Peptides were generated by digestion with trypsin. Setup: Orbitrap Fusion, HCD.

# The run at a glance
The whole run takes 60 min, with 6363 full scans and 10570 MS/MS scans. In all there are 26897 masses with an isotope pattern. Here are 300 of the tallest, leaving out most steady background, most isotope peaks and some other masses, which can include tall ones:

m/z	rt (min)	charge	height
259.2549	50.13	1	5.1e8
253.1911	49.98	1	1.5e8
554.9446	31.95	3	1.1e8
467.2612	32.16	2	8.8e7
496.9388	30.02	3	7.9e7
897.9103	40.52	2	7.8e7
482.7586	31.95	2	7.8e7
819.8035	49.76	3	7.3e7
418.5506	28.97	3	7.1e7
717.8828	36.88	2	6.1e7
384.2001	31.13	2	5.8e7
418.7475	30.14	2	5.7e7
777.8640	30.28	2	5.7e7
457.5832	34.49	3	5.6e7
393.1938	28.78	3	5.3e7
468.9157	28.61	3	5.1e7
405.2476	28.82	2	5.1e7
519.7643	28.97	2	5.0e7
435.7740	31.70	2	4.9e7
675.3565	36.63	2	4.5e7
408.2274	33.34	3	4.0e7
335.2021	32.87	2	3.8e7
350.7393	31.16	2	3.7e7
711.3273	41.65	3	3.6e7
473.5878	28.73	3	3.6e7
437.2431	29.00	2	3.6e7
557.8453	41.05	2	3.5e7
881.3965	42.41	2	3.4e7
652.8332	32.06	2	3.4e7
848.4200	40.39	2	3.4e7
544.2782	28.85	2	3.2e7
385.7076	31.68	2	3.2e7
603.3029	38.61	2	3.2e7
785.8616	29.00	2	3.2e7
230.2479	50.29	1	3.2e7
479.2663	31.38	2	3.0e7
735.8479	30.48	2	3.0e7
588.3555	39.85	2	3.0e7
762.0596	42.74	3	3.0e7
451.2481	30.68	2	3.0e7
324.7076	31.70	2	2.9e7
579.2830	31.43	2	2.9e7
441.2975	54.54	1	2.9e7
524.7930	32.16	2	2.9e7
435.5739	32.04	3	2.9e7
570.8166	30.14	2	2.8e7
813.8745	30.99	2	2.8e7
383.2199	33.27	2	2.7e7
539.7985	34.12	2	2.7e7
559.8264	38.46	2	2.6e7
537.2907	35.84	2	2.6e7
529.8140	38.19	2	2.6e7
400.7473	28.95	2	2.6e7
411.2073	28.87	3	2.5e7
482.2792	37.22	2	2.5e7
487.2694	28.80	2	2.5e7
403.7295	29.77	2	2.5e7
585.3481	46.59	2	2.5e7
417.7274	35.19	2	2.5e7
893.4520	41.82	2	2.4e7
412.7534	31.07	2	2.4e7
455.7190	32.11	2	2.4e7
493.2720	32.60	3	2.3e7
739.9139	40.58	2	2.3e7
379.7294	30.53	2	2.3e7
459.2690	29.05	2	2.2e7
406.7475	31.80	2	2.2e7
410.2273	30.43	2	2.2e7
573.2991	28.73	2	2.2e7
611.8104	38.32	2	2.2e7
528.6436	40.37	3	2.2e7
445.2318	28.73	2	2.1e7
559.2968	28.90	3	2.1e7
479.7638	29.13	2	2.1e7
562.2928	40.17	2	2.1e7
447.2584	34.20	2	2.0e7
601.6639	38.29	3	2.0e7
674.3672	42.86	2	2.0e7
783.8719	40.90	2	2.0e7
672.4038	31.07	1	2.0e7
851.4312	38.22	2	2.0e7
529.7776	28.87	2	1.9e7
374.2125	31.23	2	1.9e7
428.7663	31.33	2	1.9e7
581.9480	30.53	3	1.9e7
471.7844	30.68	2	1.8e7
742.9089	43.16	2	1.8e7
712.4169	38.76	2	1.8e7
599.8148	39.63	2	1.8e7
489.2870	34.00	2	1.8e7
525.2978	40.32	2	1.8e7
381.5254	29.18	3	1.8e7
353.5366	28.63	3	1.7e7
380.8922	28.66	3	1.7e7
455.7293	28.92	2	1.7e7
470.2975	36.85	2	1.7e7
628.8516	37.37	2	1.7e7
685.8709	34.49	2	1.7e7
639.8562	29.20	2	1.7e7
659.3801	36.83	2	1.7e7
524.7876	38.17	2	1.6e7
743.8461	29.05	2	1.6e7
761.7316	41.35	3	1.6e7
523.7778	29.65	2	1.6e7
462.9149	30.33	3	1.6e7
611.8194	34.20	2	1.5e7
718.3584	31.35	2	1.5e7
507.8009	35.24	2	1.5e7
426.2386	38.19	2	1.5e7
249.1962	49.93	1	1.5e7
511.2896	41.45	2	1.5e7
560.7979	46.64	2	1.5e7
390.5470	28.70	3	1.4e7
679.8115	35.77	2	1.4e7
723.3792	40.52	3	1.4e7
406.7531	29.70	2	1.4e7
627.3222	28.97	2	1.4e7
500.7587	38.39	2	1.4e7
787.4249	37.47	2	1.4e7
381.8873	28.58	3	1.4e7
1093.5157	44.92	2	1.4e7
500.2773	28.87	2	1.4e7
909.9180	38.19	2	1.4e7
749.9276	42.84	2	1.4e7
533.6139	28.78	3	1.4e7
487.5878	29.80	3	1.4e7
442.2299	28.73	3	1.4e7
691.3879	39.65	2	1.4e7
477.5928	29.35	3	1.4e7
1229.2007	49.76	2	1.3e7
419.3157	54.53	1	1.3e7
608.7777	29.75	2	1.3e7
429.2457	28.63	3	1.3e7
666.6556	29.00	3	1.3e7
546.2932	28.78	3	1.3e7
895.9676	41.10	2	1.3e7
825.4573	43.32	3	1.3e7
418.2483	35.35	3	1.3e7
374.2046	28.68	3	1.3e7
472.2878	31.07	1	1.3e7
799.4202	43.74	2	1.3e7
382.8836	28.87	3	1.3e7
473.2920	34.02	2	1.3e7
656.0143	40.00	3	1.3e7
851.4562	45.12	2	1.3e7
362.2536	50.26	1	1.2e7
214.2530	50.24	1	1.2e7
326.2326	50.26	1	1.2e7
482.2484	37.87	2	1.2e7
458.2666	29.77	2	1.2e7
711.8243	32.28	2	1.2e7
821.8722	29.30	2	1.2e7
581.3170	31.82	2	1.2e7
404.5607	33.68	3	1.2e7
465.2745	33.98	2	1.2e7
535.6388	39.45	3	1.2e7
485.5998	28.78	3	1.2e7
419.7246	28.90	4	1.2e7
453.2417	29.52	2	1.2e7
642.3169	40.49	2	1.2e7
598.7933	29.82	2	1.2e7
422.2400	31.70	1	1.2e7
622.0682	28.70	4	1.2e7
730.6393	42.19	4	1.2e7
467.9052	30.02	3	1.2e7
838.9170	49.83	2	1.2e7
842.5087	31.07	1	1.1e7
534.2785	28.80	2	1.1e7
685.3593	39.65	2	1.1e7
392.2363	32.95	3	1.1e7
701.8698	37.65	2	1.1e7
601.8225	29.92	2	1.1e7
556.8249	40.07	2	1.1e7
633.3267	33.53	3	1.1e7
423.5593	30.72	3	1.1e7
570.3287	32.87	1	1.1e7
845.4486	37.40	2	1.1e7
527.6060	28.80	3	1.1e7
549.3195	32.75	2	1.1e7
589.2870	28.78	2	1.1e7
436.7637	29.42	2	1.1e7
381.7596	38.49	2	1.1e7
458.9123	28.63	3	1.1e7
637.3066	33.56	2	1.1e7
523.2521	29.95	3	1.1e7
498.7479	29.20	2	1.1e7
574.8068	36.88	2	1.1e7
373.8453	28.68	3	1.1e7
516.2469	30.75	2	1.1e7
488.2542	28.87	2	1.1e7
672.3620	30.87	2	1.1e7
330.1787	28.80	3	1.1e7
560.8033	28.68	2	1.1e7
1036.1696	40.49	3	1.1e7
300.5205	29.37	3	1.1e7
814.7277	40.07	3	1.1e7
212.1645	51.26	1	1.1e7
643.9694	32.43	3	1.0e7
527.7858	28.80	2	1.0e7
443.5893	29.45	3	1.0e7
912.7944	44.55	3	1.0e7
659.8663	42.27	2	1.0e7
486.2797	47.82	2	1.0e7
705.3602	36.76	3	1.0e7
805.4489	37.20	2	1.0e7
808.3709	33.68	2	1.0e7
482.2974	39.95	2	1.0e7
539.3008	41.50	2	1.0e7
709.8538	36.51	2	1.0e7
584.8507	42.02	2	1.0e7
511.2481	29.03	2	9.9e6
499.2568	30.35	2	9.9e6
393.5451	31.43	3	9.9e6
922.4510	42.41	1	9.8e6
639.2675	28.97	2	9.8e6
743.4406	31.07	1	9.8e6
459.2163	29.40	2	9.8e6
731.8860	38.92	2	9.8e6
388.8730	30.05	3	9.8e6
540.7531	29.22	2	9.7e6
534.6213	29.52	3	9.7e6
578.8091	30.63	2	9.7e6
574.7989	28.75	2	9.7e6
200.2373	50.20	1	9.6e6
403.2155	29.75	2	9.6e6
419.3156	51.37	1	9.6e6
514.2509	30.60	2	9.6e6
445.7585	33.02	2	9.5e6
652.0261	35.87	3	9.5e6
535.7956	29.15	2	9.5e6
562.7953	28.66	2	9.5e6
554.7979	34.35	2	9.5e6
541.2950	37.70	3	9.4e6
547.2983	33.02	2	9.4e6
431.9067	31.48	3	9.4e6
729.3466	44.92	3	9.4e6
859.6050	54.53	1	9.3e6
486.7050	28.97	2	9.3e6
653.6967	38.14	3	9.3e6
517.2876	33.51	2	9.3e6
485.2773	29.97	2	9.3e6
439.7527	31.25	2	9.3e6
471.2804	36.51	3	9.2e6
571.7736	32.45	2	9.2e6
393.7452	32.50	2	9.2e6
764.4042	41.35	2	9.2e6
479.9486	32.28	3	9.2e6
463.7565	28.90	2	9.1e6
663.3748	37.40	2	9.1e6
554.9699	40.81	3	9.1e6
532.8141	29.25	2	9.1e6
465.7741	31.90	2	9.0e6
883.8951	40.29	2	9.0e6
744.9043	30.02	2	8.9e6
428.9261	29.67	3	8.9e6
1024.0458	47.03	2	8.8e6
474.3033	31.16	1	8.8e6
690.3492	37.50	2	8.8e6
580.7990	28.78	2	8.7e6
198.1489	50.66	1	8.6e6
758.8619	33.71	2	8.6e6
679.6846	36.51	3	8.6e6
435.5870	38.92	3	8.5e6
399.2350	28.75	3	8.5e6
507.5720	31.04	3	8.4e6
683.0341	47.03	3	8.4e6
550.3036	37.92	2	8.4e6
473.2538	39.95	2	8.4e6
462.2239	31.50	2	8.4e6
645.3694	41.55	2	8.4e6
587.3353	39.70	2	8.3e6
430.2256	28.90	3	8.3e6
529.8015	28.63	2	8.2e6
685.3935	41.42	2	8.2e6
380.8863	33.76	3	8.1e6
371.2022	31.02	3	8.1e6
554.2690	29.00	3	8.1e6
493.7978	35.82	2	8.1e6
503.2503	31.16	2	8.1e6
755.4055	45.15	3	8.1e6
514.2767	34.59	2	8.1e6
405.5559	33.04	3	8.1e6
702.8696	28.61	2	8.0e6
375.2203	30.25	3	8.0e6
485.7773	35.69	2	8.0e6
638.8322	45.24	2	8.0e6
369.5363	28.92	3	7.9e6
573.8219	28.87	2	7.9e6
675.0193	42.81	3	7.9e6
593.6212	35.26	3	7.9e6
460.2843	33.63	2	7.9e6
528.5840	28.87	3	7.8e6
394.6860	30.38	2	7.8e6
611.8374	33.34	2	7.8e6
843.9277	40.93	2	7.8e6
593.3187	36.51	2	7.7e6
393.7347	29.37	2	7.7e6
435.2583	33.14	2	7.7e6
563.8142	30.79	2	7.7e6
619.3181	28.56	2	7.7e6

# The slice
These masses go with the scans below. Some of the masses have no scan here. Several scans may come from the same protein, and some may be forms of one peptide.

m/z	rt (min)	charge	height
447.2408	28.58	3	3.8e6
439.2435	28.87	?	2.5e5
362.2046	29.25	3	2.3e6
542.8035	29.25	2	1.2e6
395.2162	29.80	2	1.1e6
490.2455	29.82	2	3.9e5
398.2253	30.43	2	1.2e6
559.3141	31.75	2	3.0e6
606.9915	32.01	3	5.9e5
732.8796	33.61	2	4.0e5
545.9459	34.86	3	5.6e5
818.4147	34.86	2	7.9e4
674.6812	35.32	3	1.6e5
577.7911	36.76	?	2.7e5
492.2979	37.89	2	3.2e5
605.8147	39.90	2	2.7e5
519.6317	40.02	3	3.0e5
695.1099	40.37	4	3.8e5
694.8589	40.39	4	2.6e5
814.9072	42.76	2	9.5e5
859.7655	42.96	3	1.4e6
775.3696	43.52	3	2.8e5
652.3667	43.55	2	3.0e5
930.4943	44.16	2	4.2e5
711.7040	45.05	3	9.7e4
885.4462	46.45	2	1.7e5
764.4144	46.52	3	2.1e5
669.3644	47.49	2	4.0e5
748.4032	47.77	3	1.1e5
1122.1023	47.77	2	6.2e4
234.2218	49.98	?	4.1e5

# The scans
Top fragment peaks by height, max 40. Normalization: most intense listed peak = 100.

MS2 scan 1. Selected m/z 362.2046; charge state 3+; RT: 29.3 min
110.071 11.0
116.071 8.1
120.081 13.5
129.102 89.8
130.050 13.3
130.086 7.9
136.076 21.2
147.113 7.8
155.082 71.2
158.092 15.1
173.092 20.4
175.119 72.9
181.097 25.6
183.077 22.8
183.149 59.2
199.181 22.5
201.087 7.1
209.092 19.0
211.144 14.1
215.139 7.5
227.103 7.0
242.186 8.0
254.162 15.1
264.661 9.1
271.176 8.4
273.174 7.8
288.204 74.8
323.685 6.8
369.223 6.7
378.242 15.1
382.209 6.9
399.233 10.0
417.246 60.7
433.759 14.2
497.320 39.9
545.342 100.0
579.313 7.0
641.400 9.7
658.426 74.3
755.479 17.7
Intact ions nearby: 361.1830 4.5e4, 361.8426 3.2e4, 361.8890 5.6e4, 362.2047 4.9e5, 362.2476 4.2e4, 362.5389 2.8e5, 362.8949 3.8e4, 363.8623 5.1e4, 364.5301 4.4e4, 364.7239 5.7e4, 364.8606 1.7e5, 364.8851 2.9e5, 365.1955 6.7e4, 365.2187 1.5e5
Assigned peaks: y1 +R 175.12, y2 +L 288.20, y3 +E 417.25, y4 +K 545.34, y4++ 273.17, y5 +L 658.43, y6 +P 755.48, y6++ 378.24, b2 +EA 201.09, y1-NH3 158.09, y2-NH3 271.18, y3-H2O 399.23, y4-NH3++ 264.66, y5-NH3 641.40, y7-H2O++ 433.76, b2-H2O 183.08, a2 173.09, internal PL-CO 183.15, internal EP-H2O 209.09, internal PL 211.14, internal EP 227.10, internal LK 242.19
Call: EAEPLKELR (0.99)

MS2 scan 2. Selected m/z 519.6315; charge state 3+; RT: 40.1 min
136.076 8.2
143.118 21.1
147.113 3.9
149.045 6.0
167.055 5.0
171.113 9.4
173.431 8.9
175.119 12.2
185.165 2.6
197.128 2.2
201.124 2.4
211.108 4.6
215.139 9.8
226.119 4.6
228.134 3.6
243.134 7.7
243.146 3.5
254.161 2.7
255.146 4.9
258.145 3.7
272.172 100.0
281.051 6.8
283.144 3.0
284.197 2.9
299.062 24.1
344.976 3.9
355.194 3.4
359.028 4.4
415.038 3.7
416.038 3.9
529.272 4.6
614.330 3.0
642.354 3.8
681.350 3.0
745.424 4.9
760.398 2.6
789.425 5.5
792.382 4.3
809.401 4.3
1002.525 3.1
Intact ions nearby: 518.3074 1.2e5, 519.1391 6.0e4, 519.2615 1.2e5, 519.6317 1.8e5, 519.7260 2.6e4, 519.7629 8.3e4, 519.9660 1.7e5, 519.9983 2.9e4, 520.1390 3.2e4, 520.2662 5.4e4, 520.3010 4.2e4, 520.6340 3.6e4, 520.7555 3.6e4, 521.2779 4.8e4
Assigned peaks: y1 +R 175.12, y2 +P 272.17, y5 +AAD 529.27, y6 +L 642.35, y7 +F 789.43, b2 +AV 171.11, b3 +I 284.20, y2-H2O 254.16, y2-NH3 255.15, a2 143.12, internal IE-CO 215.14, internal LN 228.13, internal IE 243.13, internal NK 243.15
Call: AVIELNKFLAADPR (0.99)

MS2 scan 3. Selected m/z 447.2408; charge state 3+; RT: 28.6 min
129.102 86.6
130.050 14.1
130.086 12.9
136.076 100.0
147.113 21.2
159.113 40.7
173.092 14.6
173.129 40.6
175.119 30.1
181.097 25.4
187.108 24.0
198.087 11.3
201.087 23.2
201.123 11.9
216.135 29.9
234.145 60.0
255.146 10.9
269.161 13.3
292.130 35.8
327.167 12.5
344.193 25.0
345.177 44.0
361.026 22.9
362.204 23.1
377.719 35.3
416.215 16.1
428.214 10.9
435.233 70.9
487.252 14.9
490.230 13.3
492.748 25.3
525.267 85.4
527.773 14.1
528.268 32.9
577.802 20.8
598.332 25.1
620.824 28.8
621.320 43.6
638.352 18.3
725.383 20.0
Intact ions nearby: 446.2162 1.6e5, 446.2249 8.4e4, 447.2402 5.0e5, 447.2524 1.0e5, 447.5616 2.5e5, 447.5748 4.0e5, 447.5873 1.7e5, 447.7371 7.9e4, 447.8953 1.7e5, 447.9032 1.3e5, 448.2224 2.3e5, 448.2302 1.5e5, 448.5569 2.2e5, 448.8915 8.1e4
Assigned peaks: y1 +R 175.12, y5 598.33, y6++ +R 377.72, y7++ +D 435.23, y9++ +AN 527.77, y11++ +SV 620.82, b2 +VS 187.11, y2-NH3 255.15, a2 159.11, internal PQT 327.17, y11++ isotope 621.32
Call: VSVANDRPQTPR (0.99)

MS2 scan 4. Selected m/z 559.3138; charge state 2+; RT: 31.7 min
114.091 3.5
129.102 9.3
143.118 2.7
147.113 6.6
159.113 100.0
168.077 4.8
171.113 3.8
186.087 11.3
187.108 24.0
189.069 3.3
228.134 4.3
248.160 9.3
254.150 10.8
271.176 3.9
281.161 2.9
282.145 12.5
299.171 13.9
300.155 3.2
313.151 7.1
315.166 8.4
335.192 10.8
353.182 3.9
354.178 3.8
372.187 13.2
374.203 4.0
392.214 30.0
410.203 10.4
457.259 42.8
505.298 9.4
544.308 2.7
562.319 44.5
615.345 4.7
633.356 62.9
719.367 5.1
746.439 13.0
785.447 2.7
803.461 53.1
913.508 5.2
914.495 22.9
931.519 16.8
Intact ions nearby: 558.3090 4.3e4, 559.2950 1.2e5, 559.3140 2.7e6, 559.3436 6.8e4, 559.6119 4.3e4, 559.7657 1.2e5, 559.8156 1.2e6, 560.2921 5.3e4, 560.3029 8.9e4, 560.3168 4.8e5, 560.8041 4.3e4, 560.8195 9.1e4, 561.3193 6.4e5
Assigned peaks: y1 +K 147.11, y2 +T 248.16, y3 +S 335.19, y4 +G 392.21, y5 +L 505.30, y6 +G 562.32, y7 +A 633.36, y8 +I 746.44, y9 +G 803.46, y10 +Q 931.52, b2 +SV 187.11, b3 +Q 315.17, b4 +G 372.19, y1-H2O 129.10, y4-H2O 374.20, y6-H2O 544.31, y7-H2O 615.35, y9-H2O 785.45, y10-H2O 913.51, y10-NH3 914.50, y10-H2O++ 457.26, b4-H2O 354.18, a2 159.11, internal GI-CO 143.12, internal GI 171.11, internal QG 186.09, internal VQ 228.13, internal QGI 299.17
Call: SVQGIAGLGSTK (0.99)

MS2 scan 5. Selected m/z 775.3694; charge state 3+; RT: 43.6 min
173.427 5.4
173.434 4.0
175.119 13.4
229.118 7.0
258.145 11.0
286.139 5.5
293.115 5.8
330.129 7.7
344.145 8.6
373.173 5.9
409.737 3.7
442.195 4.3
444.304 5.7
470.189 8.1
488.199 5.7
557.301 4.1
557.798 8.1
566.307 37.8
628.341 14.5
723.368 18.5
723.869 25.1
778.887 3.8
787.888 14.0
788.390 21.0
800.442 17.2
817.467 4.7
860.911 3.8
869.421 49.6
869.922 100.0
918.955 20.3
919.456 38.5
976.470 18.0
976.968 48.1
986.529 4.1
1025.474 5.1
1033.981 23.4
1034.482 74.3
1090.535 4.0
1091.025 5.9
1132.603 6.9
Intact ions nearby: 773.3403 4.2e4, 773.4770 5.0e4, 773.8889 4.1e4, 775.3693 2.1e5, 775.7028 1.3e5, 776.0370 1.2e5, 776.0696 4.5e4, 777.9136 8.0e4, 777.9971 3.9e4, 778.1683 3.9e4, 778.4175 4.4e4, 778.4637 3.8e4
Assigned peaks: y1 +R 175.12, y3 +LR 444.30, y6 +PFE 817.47, y8++ +QW 566.31, y11++ +AQD 723.37, y12++ +E 787.89, y13++ +Y 869.42, y14++ +V 918.96, y15++ +D 976.47, y16++ +D 1033.98, b3 +SGL 258.15, b4 +D 373.17, b5 +D 488.20, y6-NH3 800.44, y7-NH3 986.53, y8-H2O++ 557.30, y8-NH3++ 557.80, y12-H2O++ 778.89, y13-NH3++ 860.91, y16-NH3++ 1025.47, b5-H2O 470.19, internal LD 229.12, internal GLD 286.14, internal YE 293.12, internal DDV 330.13, internal LDD 344.15, y11++ isotope 723.87, y12++ isotope 788.39, y13++ isotope 869.92, y14++ isotope 919.46
Call: SGLDDVYEAQDQWPFELRR (0.99)

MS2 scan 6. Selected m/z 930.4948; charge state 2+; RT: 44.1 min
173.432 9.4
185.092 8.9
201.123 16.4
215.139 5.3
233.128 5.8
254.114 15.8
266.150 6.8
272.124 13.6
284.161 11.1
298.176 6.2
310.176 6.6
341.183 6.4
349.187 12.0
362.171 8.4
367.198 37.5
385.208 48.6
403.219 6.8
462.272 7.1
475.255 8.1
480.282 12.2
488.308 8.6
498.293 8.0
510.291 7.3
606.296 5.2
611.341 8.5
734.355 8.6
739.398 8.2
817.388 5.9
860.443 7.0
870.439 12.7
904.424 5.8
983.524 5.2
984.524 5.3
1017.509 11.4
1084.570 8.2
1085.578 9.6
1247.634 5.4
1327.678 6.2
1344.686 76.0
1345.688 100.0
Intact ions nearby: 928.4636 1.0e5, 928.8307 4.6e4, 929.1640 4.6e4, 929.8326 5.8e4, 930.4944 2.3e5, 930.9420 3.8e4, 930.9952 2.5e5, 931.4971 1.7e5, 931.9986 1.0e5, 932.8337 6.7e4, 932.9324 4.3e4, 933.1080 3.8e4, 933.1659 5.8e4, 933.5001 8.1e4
Assigned peaks: y2 +YK 310.18, y4 +SI 510.29, y5 +T 611.34, y6 +Q 739.40, y7 +M 870.44, y8 +L 983.52, y9 +T 1084.57, y10 +Y 1247.63, y11 +P 1344.69, b2 +LS 201.12, b4 +TT 403.22, b3-H2O 284.16, b4-H2O 385.21, b5-H2O 498.29, internal TI 215.14, internal PYT 362.17, internal TIPY 475.26, internal PYTLM 606.30, internal PYTLMQ 734.36, y8 isotope 984.52, y9 isotope 1085.58, y11 isotope 1345.69
Call: LSTTIPYTLMQTSIYK (0.99)

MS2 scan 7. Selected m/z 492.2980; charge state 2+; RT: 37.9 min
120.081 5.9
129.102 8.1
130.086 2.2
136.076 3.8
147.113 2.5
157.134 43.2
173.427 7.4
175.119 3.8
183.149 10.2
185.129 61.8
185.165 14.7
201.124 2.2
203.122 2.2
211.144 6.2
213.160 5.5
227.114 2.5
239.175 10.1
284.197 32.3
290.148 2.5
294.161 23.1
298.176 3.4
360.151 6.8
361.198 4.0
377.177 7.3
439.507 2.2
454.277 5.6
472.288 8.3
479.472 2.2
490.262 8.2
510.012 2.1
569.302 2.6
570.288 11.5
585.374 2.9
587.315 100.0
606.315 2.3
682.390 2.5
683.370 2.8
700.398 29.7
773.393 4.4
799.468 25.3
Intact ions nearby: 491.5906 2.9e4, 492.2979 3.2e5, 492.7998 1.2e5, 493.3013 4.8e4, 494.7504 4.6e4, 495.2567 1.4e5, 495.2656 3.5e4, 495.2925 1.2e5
Assigned peaks: y2 +RD 290.15, y3 +S 377.18, y4 +I 490.26, y5 +P 587.32, y5++ 294.16, y6 +L 700.40, y7 +V 799.47, b2 +AL 185.13, b3 +V 284.20, y3-NH3 360.15, y5-H2O 569.30, y5-NH3 570.29, y6-H2O 682.39, y6-NH3 683.37, a2 157.13, internal LP-CO 183.15, internal LV-CO 185.17, internal IS 201.12, internal LP 211.14, internal LV 213.16, internal PIS 298.18, internal PISR 454.28
Call: ALVLPISRD (0.99)

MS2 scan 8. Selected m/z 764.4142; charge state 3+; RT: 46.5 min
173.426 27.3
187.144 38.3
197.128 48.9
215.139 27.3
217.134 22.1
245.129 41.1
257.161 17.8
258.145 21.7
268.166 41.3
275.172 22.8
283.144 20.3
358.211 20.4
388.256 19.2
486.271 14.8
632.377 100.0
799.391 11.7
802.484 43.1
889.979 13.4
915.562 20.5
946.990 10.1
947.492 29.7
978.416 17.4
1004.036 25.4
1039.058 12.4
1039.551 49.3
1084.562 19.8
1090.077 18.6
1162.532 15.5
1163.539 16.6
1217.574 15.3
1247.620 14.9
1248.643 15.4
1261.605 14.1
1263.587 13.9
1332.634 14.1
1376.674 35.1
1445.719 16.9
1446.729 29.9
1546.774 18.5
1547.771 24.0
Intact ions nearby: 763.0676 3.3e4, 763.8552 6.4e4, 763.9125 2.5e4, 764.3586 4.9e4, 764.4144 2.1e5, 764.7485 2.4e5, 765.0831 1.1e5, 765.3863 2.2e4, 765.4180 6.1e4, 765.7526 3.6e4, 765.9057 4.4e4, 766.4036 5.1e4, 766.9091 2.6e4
Assigned peaks: y2 +QK 275.17, y3 +I 388.26, y4++ +F 268.17, y5 +P 632.38, y7 +GL 802.48, y8 +I 915.56, y16++ 946.99, y18++ +AI 1039.06, b2 +IT 215.14, b10 1084.56, b11 +Y 1247.62, b12 +E 1376.67, b14 +IG 1546.77, y2-H2O 257.16, y2-NH3 258.15, b2-H2O 197.13, a2 187.14, internal PF-CO 217.13, internal PF 245.13, internal LPF 358.21, internal PFIQ 486.27, b14 isotope 1547.77
Call: ITAIDVDREAYEIGLPFIQK (0.99)

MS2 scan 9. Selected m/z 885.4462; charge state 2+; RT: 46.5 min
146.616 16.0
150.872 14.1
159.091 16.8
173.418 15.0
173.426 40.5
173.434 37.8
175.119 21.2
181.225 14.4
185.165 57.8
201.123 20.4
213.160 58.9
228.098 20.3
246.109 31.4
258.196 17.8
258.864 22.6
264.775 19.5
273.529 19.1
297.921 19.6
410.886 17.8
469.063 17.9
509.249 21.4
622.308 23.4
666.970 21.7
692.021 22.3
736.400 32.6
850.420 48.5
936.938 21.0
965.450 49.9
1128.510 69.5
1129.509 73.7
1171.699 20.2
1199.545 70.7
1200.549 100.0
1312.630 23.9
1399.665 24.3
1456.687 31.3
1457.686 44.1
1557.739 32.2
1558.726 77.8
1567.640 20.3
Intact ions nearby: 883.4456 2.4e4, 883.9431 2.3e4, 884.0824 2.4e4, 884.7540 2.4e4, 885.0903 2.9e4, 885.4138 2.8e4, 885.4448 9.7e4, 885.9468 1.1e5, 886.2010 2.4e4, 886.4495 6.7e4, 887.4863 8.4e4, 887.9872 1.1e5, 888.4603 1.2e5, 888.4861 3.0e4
Assigned peaks: y1 +R 175.12, y5 622.31, y7 +DI 850.42, y8 +D 965.45, y9 +Y 1128.51, y10 +A 1199.55, y11 +L 1312.63, y12 +S 1399.67, y13 +G 1456.69, y14 +T 1557.74, b2 +LV 213.16, a2 185.17, internal TGS-H2O 228.10, internal TGS 246.11, imm W 159.09, y9 isotope 1129.51, y10 isotope 1200.55, y13 isotope 1457.69
Call: LVTGSLAYDDIWFGGR (0.99)

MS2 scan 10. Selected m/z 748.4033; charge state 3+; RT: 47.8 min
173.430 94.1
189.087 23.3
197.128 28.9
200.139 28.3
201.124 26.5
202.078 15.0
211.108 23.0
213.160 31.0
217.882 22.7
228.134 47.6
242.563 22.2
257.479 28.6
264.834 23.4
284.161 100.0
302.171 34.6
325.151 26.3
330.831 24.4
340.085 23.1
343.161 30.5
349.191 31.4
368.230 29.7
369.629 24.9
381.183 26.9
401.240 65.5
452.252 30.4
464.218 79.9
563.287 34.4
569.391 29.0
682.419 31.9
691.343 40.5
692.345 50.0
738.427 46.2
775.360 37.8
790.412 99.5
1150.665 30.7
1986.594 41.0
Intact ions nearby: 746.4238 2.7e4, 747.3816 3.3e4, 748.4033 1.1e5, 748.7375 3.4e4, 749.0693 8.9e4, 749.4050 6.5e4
Assigned peaks: y3 +MAK 349.19, y4 +D 464.22, y5 +V 563.29, y6 +Q 691.34, y7 +V 790.41, y8++ +L 452.25, b2 +TS 189.09, b3 +I 302.17, b4 +V 401.24, y2-H2O 200.14, y2-NH3 201.12, b3-H2O 284.16, internal IV 213.16, internal NL 228.13, internal DNL 343.16
Call: TSIVIGGLQLEDNLVQVDMAK (0.90)

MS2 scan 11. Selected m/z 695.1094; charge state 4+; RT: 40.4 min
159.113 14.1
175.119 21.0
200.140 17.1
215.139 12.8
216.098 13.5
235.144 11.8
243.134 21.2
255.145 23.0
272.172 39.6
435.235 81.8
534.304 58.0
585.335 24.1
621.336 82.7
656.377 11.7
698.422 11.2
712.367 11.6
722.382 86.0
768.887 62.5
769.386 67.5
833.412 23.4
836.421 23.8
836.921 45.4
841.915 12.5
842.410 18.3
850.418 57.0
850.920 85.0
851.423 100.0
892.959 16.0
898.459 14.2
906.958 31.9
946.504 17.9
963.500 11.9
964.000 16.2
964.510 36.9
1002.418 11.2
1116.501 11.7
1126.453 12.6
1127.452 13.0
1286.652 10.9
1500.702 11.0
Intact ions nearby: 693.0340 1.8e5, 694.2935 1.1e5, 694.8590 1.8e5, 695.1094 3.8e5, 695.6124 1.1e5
Assigned peaks: y1 +R 175.12, y2 +P 272.17, y3 +Y 435.24, y4 +V 534.30, y5 +S 621.34, y6 +T 722.38, y7 +E 851.42, y8 +L 964.51, b2 +AK 200.14, b6 585.34, b7 +L 698.42, b14++ 768.89, b15++ +Y 850.42, b16++ +I 906.96, b17++ +L 963.50, y2-NH3 255.15, y7-H2O 833.41, y8-H2O 946.50, internal LE-CO 215.14, internal NT 216.10, internal LE 243.13, b14++ isotope 769.39, b15++ isotope 850.92, b17++ isotope 964.00
Call: AKNTGLLESEELHNYILETSVYPR with an M+1 precursor (0.99)

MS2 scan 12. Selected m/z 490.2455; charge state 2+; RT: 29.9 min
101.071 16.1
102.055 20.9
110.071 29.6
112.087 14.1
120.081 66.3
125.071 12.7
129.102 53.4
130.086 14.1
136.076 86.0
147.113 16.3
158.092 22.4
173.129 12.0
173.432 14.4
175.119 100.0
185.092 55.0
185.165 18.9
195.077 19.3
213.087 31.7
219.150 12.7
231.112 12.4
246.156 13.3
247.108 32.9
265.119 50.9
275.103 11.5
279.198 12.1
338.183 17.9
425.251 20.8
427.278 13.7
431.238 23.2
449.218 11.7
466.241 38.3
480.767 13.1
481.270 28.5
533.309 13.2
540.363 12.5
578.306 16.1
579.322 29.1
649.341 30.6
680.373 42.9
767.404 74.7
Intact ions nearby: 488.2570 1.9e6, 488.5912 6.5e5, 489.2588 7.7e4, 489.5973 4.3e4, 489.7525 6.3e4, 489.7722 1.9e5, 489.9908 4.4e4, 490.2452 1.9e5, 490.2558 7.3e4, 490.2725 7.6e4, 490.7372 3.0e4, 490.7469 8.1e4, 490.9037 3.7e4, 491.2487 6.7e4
Assigned peaks: y1 +R 175.12, y2 +Y 338.18, y3 +Q 466.24, y4 +L 579.32, y5 +T 680.37, y6 +S 767.40, b2 +DP 213.09, y1-NH3 158.09, y3-NH3 449.22, b2-H2O 195.08, a2 185.09, imm Q 101.07, imm R-NH3 112.09, imm Y 136.08
Call: DPSTLQYR (0.99)

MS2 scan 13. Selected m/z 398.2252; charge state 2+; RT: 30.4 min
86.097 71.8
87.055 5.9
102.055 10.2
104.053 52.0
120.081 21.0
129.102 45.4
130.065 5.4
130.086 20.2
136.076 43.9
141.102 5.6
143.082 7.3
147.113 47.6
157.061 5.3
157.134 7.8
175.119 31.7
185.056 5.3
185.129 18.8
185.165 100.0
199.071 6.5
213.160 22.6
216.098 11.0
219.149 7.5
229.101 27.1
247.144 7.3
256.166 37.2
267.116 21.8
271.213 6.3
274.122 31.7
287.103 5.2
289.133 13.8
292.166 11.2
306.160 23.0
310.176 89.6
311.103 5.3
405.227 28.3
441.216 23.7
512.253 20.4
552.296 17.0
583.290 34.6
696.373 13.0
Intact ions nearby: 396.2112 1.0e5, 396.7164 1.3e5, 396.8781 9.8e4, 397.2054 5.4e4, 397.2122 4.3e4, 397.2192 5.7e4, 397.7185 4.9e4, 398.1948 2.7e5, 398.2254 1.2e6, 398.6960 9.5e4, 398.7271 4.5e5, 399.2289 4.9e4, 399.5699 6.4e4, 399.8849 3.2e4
Assigned peaks: y1 +K 147.11, y2 +Y 310.18, y3 +M 441.22, y4 +A 512.25, y5 +A 583.29, y6 +L 696.37, b2 +VL 213.16, y1-H2O 129.10, y1-NH3 130.09, y2-H2O 292.17, a2 185.17, internal AA 143.08, internal LA-CO 157.13, internal LA 185.13, internal LAA 256.17, internal AAM 274.12, imm L/I 86.10, imm M 104.05, imm Y 136.08
Call: VLAAMYK (0.99)

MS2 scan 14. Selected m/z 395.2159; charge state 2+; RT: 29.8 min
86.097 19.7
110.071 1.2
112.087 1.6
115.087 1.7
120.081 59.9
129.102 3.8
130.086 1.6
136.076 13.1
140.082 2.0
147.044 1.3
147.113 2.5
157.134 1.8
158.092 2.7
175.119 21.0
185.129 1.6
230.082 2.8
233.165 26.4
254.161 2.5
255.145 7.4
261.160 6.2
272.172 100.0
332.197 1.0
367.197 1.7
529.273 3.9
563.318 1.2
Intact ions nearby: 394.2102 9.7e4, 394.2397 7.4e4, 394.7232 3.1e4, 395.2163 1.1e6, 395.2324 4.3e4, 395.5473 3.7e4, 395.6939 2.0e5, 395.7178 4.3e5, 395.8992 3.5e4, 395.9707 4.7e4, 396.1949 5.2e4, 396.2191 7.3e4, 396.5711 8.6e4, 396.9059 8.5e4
Against scan 2, this peptide measures about 767.46 Da lighter. Shared peaks include scan 2's y1, y2 and y5.
Assigned peaks: y1 +R 175.12, y2 +P 272.17, y5 +AAD 529.27, b2 +FL 261.16, b3 +A 332.20, y1-NH3 158.09, y2-H2O 254.16, y2-NH3 255.15, a2 233.17, internal LA-CO 157.13, internal LA 185.13, imm L/I 86.10, imm R-NH3 112.09, imm F 120.08
Call: FLAADPR (0.95)

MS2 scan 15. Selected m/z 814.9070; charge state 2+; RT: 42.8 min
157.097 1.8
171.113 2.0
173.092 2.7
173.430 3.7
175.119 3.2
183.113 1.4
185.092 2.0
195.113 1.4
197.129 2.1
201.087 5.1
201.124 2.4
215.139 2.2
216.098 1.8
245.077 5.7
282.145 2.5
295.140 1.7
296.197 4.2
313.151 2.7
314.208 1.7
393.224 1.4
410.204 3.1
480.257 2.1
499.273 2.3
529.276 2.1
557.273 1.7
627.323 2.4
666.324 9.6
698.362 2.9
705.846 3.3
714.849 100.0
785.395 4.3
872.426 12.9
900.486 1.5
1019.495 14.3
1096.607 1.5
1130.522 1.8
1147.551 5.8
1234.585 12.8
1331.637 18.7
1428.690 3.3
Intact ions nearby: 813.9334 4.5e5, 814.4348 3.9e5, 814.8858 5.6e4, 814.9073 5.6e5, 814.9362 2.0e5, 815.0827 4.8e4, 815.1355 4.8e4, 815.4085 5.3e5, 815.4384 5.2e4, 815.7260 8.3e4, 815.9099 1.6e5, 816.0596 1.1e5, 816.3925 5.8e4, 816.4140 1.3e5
Assigned peaks: y1 +R 175.12, y3 +FA 393.22, y4 +S 480.26, y5 +F 627.32, y6 +A 698.36, y7 +S 785.40, y8 +S 872.43, y9 +F 1019.50, y10 +Q 1147.55, y11 +S 1234.59, y12 +P 1331.64, y12++ 666.32, y13 +P 1428.69, y13++ 714.85, b2 +IS 201.12, y10-NH3 1130.52, y13-H2O++ 705.85, b2-H2O 183.11, internal SP-CO 157.10, internal SP 185.09, internal PP 195.11, internal SQ 216.10, internal SPP 282.15, internal PSQ-H2O 295.14, internal PSQ 313.15, internal PPSQ 410.20, internal PPSQF 557.27
Call: ISPPSQFSSAFSFAR (0.99)

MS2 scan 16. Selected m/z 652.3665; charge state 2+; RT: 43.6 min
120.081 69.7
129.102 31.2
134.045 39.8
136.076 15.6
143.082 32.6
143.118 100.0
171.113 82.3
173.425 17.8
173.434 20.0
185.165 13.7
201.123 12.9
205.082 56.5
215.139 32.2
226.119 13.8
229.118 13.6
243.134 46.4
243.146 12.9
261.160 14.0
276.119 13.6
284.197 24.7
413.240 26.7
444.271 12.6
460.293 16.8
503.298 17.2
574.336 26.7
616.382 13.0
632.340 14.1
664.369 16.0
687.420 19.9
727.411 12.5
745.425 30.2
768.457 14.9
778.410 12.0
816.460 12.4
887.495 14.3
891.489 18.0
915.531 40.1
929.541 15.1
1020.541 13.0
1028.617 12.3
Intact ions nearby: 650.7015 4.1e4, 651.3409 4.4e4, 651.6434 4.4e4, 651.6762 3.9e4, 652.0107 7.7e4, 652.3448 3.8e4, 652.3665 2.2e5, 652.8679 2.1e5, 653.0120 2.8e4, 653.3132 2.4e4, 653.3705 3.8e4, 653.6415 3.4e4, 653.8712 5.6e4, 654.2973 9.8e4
Against scan 2, the neutral mass is about 253.15 Da lighter. The peaks in common include that scan's b2 and b3. Moved by the same mass: that scan's y5 to 276.12 (y3 here).
Assigned peaks: y1 +D 134.05, y2 +A 205.08, y3 +A 276.12, y6 +KFL 664.37, y7 +N 778.41, y8 +L 891.49, y9 +E 1020.54, b2 +AV 171.11, b3 +I 284.20, b4 +E 413.24, b7 +LNK 768.46, b8 +F 915.53, b9 +L 1028.62, a2 143.12, internal AA 143.08, internal IE-CO 215.14, internal IE 243.13, internal NK 243.15, internal FL 261.16, internal KFLA 460.29, internal LNKF 503.30, imm F 120.08
Call: AVIELNKFLAAD (0.99)

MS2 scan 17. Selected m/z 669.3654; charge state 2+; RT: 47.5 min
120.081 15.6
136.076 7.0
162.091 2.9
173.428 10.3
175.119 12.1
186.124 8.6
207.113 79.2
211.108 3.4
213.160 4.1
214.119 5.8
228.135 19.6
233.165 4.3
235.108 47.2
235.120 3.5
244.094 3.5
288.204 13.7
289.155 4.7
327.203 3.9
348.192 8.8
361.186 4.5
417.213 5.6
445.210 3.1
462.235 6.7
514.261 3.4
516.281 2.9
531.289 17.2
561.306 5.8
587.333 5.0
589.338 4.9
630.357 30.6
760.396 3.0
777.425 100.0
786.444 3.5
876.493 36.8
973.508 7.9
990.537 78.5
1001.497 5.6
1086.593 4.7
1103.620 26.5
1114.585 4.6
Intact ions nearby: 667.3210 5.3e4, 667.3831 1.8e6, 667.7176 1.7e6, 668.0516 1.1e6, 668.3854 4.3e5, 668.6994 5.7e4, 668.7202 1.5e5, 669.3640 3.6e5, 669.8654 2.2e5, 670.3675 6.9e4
Assigned peaks: y1 +R 175.12, y2 +L 288.20, y4 +NE 531.29, y5 +V 630.36, y6 +F 777.43, y7 +V 876.49, y8 +N 990.54, y9 +I 1103.62, b2 +SF 235.11, b3 +I 348.19, b4 +N 462.24, b5 +V 561.31, y4-NH3 514.26, y6-NH3 760.40, y8-NH3 973.51, y9-NH3 1086.59, b4-NH3 445.21, a2 207.11, internal NV-CO 186.12, internal NV 214.12, internal IN 228.14, internal NE 244.09, internal INV 327.20, internal NVF 361.19, imm F 120.08
Call: SFINVFVNELR (0.99)

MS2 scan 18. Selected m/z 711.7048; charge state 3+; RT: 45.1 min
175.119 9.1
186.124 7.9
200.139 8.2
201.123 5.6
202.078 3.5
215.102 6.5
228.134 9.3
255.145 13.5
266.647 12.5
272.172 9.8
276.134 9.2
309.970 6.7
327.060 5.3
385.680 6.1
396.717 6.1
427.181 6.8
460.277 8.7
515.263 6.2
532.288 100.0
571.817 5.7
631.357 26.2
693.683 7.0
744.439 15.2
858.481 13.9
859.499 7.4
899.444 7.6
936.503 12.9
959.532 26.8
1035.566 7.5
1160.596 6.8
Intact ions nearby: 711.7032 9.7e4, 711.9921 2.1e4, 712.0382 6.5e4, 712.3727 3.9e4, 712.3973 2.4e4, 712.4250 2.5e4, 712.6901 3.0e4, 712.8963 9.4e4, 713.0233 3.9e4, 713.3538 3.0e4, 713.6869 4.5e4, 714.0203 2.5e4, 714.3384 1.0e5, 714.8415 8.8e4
Assigned peaks: y1 +R 175.12, y2 +P 272.17, y4 +PY 532.29, y4++ 266.65, y5 +V 631.36, y6 +L 744.44, y7 +N 858.48, y8 +T 959.53, b9 899.44, y2-NH3 255.15, y4-NH3 515.26, internal LN-CO 200.14, internal VT 201.12, internal VD 215.10, internal LN 228.13, internal FQ 276.13
Call: GALNVDVTEFQTNLVPYPR (0.90)

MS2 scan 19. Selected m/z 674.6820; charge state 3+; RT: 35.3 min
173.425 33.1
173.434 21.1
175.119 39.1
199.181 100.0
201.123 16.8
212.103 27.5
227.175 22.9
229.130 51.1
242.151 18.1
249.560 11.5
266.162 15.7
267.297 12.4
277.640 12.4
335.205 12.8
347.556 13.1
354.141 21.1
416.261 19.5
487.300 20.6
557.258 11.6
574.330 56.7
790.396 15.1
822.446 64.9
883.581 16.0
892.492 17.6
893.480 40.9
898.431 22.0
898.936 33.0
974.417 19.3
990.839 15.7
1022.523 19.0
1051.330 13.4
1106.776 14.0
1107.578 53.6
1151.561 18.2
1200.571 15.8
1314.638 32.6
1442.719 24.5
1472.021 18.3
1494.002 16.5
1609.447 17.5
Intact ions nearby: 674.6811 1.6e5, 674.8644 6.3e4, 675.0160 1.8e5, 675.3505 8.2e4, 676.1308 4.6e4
Assigned peaks: y1 +R 175.12, y3 +LQ 416.26, y4 +A 487.30, y5 +S 574.33, y7 +FT 822.45, y8 +A 893.48, y9 +E 1022.52, y10 +E 1151.56, y11 +Y 1314.64, y12 +K 1442.72, y13++ +H 790.40, y15++ +SE 898.43, b2 +LI 227.18, b10 1200.57, a2 199.18, internal IS 201.12, internal LQ 242.15, internal HK 266.16, internal SEH 354.14, y15++ isotope 898.94
Call: LISEHKYEEAFTSALQR (0.99)

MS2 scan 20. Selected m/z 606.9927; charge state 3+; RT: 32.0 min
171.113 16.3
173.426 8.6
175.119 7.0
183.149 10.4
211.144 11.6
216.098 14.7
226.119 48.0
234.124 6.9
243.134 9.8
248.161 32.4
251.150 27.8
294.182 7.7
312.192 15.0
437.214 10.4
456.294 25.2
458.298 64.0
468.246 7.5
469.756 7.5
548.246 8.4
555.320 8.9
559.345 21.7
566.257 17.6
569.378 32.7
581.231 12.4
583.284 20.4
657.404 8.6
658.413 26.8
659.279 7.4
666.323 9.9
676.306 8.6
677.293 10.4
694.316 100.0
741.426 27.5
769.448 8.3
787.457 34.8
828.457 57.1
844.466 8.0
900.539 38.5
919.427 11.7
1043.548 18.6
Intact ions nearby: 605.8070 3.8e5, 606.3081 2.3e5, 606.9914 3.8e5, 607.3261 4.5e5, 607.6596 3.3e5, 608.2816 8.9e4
Assigned peaks: y2 +TK 248.16, y4 +PI 458.30, y5 +T 559.35, y6 +V 658.41, y7 +E 787.46, y8 +L 900.54, b2 +LH 251.15, b4 +GE 437.21, b5 +E 566.26, b6 +Q 694.32, b8 +PQ 919.43, y7-H2O 769.45, b5-H2O 548.25, b6-H2O 676.31, b6-NH3 677.29, a6 666.32, internal PI-CO 183.15, internal PI 211.14, internal QP 226.12, internal LE 243.13, internal TPI-H2O 294.18, internal TPI 312.19, internal PQLE 468.25
Call: LHGEEQPQLEVTPITK (0.99)

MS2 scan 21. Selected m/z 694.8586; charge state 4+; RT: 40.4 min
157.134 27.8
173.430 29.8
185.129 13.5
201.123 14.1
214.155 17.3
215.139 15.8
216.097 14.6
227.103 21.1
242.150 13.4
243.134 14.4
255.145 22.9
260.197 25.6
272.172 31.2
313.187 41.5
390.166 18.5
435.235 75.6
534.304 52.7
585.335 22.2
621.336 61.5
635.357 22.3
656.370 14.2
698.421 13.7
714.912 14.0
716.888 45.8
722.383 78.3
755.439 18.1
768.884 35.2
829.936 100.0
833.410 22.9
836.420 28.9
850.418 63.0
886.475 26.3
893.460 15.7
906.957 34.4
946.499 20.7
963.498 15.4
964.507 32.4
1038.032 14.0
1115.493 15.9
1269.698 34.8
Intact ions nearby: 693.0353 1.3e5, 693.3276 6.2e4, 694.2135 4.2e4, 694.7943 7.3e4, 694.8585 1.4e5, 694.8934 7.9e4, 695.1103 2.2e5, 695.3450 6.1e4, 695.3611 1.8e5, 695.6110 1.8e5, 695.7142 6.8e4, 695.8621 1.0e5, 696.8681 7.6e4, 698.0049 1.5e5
Assigned peaks: y2 +PR 272.17, y3 +Y 435.24, y4 +V 534.30, y5 +S 621.34, y6 +T 722.38, y8 +LE 964.51, b6 585.34, b7 +L 698.42, b14++ 768.88, b15++ +Y 850.42, b16++ +I 906.96, b17++ +L 963.50, y2-NH3 255.15, y7-H2O 833.41, y8-H2O 946.50, internal LE-CO 215.14, internal NT 216.10, internal LE 243.13
Call: AKNTGLLESEELHNYILETSVYPR (0.90)

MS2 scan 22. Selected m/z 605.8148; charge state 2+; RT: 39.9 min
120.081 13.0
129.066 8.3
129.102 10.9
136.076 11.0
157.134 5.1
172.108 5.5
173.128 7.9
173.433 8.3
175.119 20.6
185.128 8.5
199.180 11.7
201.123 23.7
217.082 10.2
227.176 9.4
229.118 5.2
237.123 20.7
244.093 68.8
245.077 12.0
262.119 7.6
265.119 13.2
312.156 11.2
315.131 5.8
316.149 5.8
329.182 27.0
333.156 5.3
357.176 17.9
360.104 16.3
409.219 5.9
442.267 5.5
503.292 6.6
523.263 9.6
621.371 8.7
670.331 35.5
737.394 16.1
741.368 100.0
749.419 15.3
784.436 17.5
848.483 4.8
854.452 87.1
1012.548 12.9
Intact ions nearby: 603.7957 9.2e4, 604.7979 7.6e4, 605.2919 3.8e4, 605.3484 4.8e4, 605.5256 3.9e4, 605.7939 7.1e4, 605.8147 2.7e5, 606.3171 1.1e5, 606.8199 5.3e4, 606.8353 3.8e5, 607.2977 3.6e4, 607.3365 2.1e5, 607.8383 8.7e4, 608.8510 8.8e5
Assigned peaks: y1 +R 175.12, y3 +YA 409.22, y4 +N 523.26, y5 +F 670.33, y6 +A 741.37, y7 +L 854.45, b2 +AG 129.07, b3 +D 244.09, b4 +I 357.18, a4 329.18, internal LA-CO 157.13, internal LA 185.13, internal IL-CO 199.18, internal DI-CO 201.12, internal IL 227.18, internal DI 229.12, internal FN 262.12, internal AFN 333.16, imm F 120.08, imm Y 136.08
Call: AGDILAFNYAR (0.99)

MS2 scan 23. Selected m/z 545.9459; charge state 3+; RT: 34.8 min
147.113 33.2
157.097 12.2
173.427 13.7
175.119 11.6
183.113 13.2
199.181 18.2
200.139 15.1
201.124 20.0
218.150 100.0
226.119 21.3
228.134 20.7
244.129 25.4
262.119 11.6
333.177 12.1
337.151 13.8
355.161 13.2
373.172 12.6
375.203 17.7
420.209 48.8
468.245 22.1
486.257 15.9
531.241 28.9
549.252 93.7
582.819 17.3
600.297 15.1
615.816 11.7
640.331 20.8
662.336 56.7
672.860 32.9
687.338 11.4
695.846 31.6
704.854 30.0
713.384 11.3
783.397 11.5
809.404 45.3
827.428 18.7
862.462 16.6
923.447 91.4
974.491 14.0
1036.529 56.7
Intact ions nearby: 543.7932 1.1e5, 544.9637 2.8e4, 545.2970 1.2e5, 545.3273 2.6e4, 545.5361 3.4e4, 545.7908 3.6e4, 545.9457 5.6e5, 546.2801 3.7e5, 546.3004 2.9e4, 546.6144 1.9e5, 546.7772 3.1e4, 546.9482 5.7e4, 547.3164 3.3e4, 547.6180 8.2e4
Assigned peaks: y1 +K 147.11, y2 +A 218.15, y3 +D 333.18, y4 +S 420.21, y5 +E 549.25, y6 +I 662.34, y7 +F 809.40, y8 +N 923.45, y9 +I 1036.53, y10++ +K 582.82, y11++ +D 640.33, y12++ +E 704.85, b3 +AGV 228.13, b6 +EDK 600.30, b7 +I 713.38, b8 +N 827.43, b9 +F 974.49, y2-NH3 201.12, y5-H2O 531.24, y12-H2O++ 695.85, a3 200.14, internal GV 157.10, internal DK 244.13, internal NF 262.12, internal EDK-H2O 355.16, internal EDK 373.17, internal INF 375.20, internal EDKI 486.26
Call: AGVEDKINFIESDAK (0.99)

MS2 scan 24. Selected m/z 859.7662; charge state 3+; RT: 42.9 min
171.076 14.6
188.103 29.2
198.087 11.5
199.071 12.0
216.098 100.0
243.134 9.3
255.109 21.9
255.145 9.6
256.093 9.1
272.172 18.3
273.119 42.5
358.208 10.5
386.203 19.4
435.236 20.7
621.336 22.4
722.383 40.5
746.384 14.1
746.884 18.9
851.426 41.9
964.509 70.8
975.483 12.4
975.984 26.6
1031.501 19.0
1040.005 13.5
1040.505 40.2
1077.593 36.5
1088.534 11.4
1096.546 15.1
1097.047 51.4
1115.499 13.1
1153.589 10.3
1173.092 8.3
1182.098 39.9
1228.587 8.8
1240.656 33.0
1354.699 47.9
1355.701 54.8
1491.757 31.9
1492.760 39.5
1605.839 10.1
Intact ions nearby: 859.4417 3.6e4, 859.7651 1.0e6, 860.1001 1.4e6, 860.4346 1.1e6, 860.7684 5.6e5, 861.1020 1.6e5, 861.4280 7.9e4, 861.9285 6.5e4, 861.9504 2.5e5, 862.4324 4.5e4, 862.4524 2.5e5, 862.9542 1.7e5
Relative to scan 21, this peptide measures about 199.13 Da lighter. Shared peaks include scan 21's y2, y3, y5, y6 and y8. Moved by the same mass: scan 21's b6 to 386.20 (b4 here).
Assigned peaks: y2 +PR 272.17, y3 +Y 435.24, y5 +SV 621.34, y6 +T 722.38, y7 +E 851.43, y8 +L 964.51, y9 +I 1077.59, y10 +Y 1240.66, y11 +N 1354.70, y12 +H 1491.76, y12++ 746.38, y16++ 975.48, y17++ +E 1040.01, y18++ +L 1096.55, b2 +NT 216.10, b3 +G 273.12, b4 +L 386.20, y2-NH3 255.15, y17-NH3++ 1031.50, y20-NH3++ 1173.09, b2-H2O 198.09, b2-NH3 199.07, b3-H2O 255.11, b3-NH3 256.09, a2 188.10, a4 358.21, internal LE 243.13, y12++ isotope 746.88, y16++ isotope 975.98, y11 isotope 1355.70, y12 isotope 1492.76
Call: NTGLLESEELHNYILETSVYPR (0.99)

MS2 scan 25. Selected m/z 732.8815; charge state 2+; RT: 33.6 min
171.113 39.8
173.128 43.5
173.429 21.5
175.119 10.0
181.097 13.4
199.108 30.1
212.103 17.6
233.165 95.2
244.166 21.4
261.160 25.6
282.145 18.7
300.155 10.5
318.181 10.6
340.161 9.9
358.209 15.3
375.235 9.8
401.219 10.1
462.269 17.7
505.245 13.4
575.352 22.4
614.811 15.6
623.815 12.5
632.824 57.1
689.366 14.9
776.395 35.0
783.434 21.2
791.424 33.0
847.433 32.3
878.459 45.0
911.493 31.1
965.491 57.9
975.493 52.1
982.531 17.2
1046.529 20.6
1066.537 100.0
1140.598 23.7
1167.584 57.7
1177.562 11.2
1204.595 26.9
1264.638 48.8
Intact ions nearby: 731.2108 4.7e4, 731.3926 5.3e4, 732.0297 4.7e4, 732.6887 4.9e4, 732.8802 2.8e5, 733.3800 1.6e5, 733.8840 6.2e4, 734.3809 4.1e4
Assigned peaks: y1 +R 175.12, y3 +SI 375.24, y4 +S 462.27, y5 +L 575.35, y7 +SE 791.42, y8 +S 878.46, y9 +S 965.49, y10 +T 1066.54, y11 +T 1167.58, y12 +P 1264.64, y12++ 632.82, y13++ +L 689.37, b12 1177.56, y3-NH3 358.21, y12-H2O++ 623.82, a2 173.13, internal PT-CO 171.11, internal PT-H2O 181.10, internal PT 199.11, internal PTT-H2O 282.15, internal PTT 300.16
Call: SLPTTSSSELSSIR (0.99)

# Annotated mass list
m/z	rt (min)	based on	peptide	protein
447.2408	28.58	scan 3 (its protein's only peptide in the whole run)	VSVANDRPQTPR	RRM domain-containing protein (A0A0J8FG78) (rests on one peptide)
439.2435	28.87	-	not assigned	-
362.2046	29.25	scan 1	EAEPLKELR	Caffeoyl-CoA O-methyltransferase (A0A0J8B3S8)
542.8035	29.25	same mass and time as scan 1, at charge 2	EAEPLKELR	Caffeoyl-CoA O-methyltransferase (A0A0J8B3S8)
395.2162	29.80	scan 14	FLAADPR	Caffeoyl-CoA O-methyltransferase (A0A0J8B3S8)
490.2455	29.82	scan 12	DPSTLQYR	Peptidase A1 domain-containing protein (A0A0J8DX57)
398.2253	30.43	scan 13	VLAAMYK	Fructose-bisphosphate aldolase A (B5DGM7)
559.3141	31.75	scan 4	SVQGIAGLGSTK	Peptidase A1 domain-containing protein (A0A0J8DX57)
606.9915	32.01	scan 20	LHGEEQPQLEVTPITK	Enhancer of mRNA-decapping protein 4 WD40 repeat region domain-containing protein (A0A0J8CKT8)
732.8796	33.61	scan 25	SLPTTSSSELSSIR	Enhancer of mRNA-decapping protein 4 WD40 repeat region domain-containing protein (A0A0J8CKT8)
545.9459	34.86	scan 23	AGVEDKINFIESDAK	Caffeoyl-CoA O-methyltransferase (A0A0J8B3S8)
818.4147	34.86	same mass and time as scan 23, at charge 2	AGVEDKINFIESDAK	Caffeoyl-CoA O-methyltransferase (A0A0J8B3S8)
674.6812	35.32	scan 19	LISEHKYEEAFTSALQR	Enhancer of mRNA-decapping protein 4 WD40 repeat region domain-containing protein (A0A0J8CKT8)
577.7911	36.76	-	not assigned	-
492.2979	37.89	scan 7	ALVLPISRD	Peptidase A1 domain-containing protein (A0A0J8DX57)
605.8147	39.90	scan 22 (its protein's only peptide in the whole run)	AGDILAFNYAR	Basic blue protein (A0A0J8BDV9) (rests on one peptide)
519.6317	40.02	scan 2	AVIELNKFLAADPR	Caffeoyl-CoA O-methyltransferase (A0A0J8B3S8)
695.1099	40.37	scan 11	AKNTGLLESEELHNYILETSVYPR with an M+1 precursor	Caffeoyl-CoA O-methyltransferase (A0A0J8B3S8)
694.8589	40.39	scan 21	AKNTGLLESEELHNYILETSVYPR	Caffeoyl-CoA O-methyltransferase (A0A0J8B3S8)
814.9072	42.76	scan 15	ISPPSQFSSAFSFAR	Peptidase A1 domain-containing protein (A0A0J8DX57)
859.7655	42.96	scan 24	NTGLLESEELHNYILETSVYPR	Caffeoyl-CoA O-methyltransferase (A0A0J8B3S8)
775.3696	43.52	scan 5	SGLDDVYEAQDQWPFELRR	Amidase domain-containing protein (A0A0J8E2Y3)
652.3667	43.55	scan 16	AVIELNKFLAAD	Caffeoyl-CoA O-methyltransferase (A0A0J8B3S8)
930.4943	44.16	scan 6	LSTTIPYTLMQTSIYK	Peptidase A1 domain-containing protein (A0A0J8DX57)
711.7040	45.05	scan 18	GALNVDVTEFQTNLVPYPR	-
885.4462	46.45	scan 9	LVTGSLAYDDIWFGGR	Amidase domain-containing protein (A0A0J8E2Y3)
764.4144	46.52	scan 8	ITAIDVDREAYEIGLPFIQK	Caffeoyl-CoA O-methyltransferase (A0A0J8B3S8)
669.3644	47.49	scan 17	SFINVFVNELR	Peptidase A1 domain-containing protein (A0A0J8DX57)
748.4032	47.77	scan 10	TSIVIGGLQLEDNLVQVDMAK	Peptidase A1 domain-containing protein (A0A0J8DX57)
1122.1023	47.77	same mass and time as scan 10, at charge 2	TSIVIGGLQLEDNLVQVDMAK	Peptidase A1 domain-containing protein (A0A0J8DX57)
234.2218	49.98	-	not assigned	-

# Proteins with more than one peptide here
- Scans 1, 2, 8, 11, 14, 16, 21, 23 and 24: 8 peptides of Caffeoyl-CoA O-methyltransferase (BVRB_004790, A0A0J8B3S8). These scans cover residues 9-41, 98-132 and 205-218 of its 237 residues.
- Scans 4, 6, 7, 10, 12, 15 and 17: 7 peptides of Peptidase A1 domain-containing protein (BVRB_008150, A0A0J8DX57). These scans cover residues 25-40, 167-193, 287-313 and 387-407 of its 432 residues.
- Scans 5 and 9: 2 peptides of Amidase domain-containing protein (BVRB_5g126870, A0A0J8E2Y3). These scans cover residues 281-296 and 469-487 of its 621 residues.
- Scans 19, 20 and 25: 3 peptides of Enhancer of mRNA-decapping protein 4 WD40 repeat region domain-containing protein (BVRB_4g091120, A0A0J8CKT8). These scans cover residues 192-207, 1236-1252 and 1339-1352 of its 1366 residues.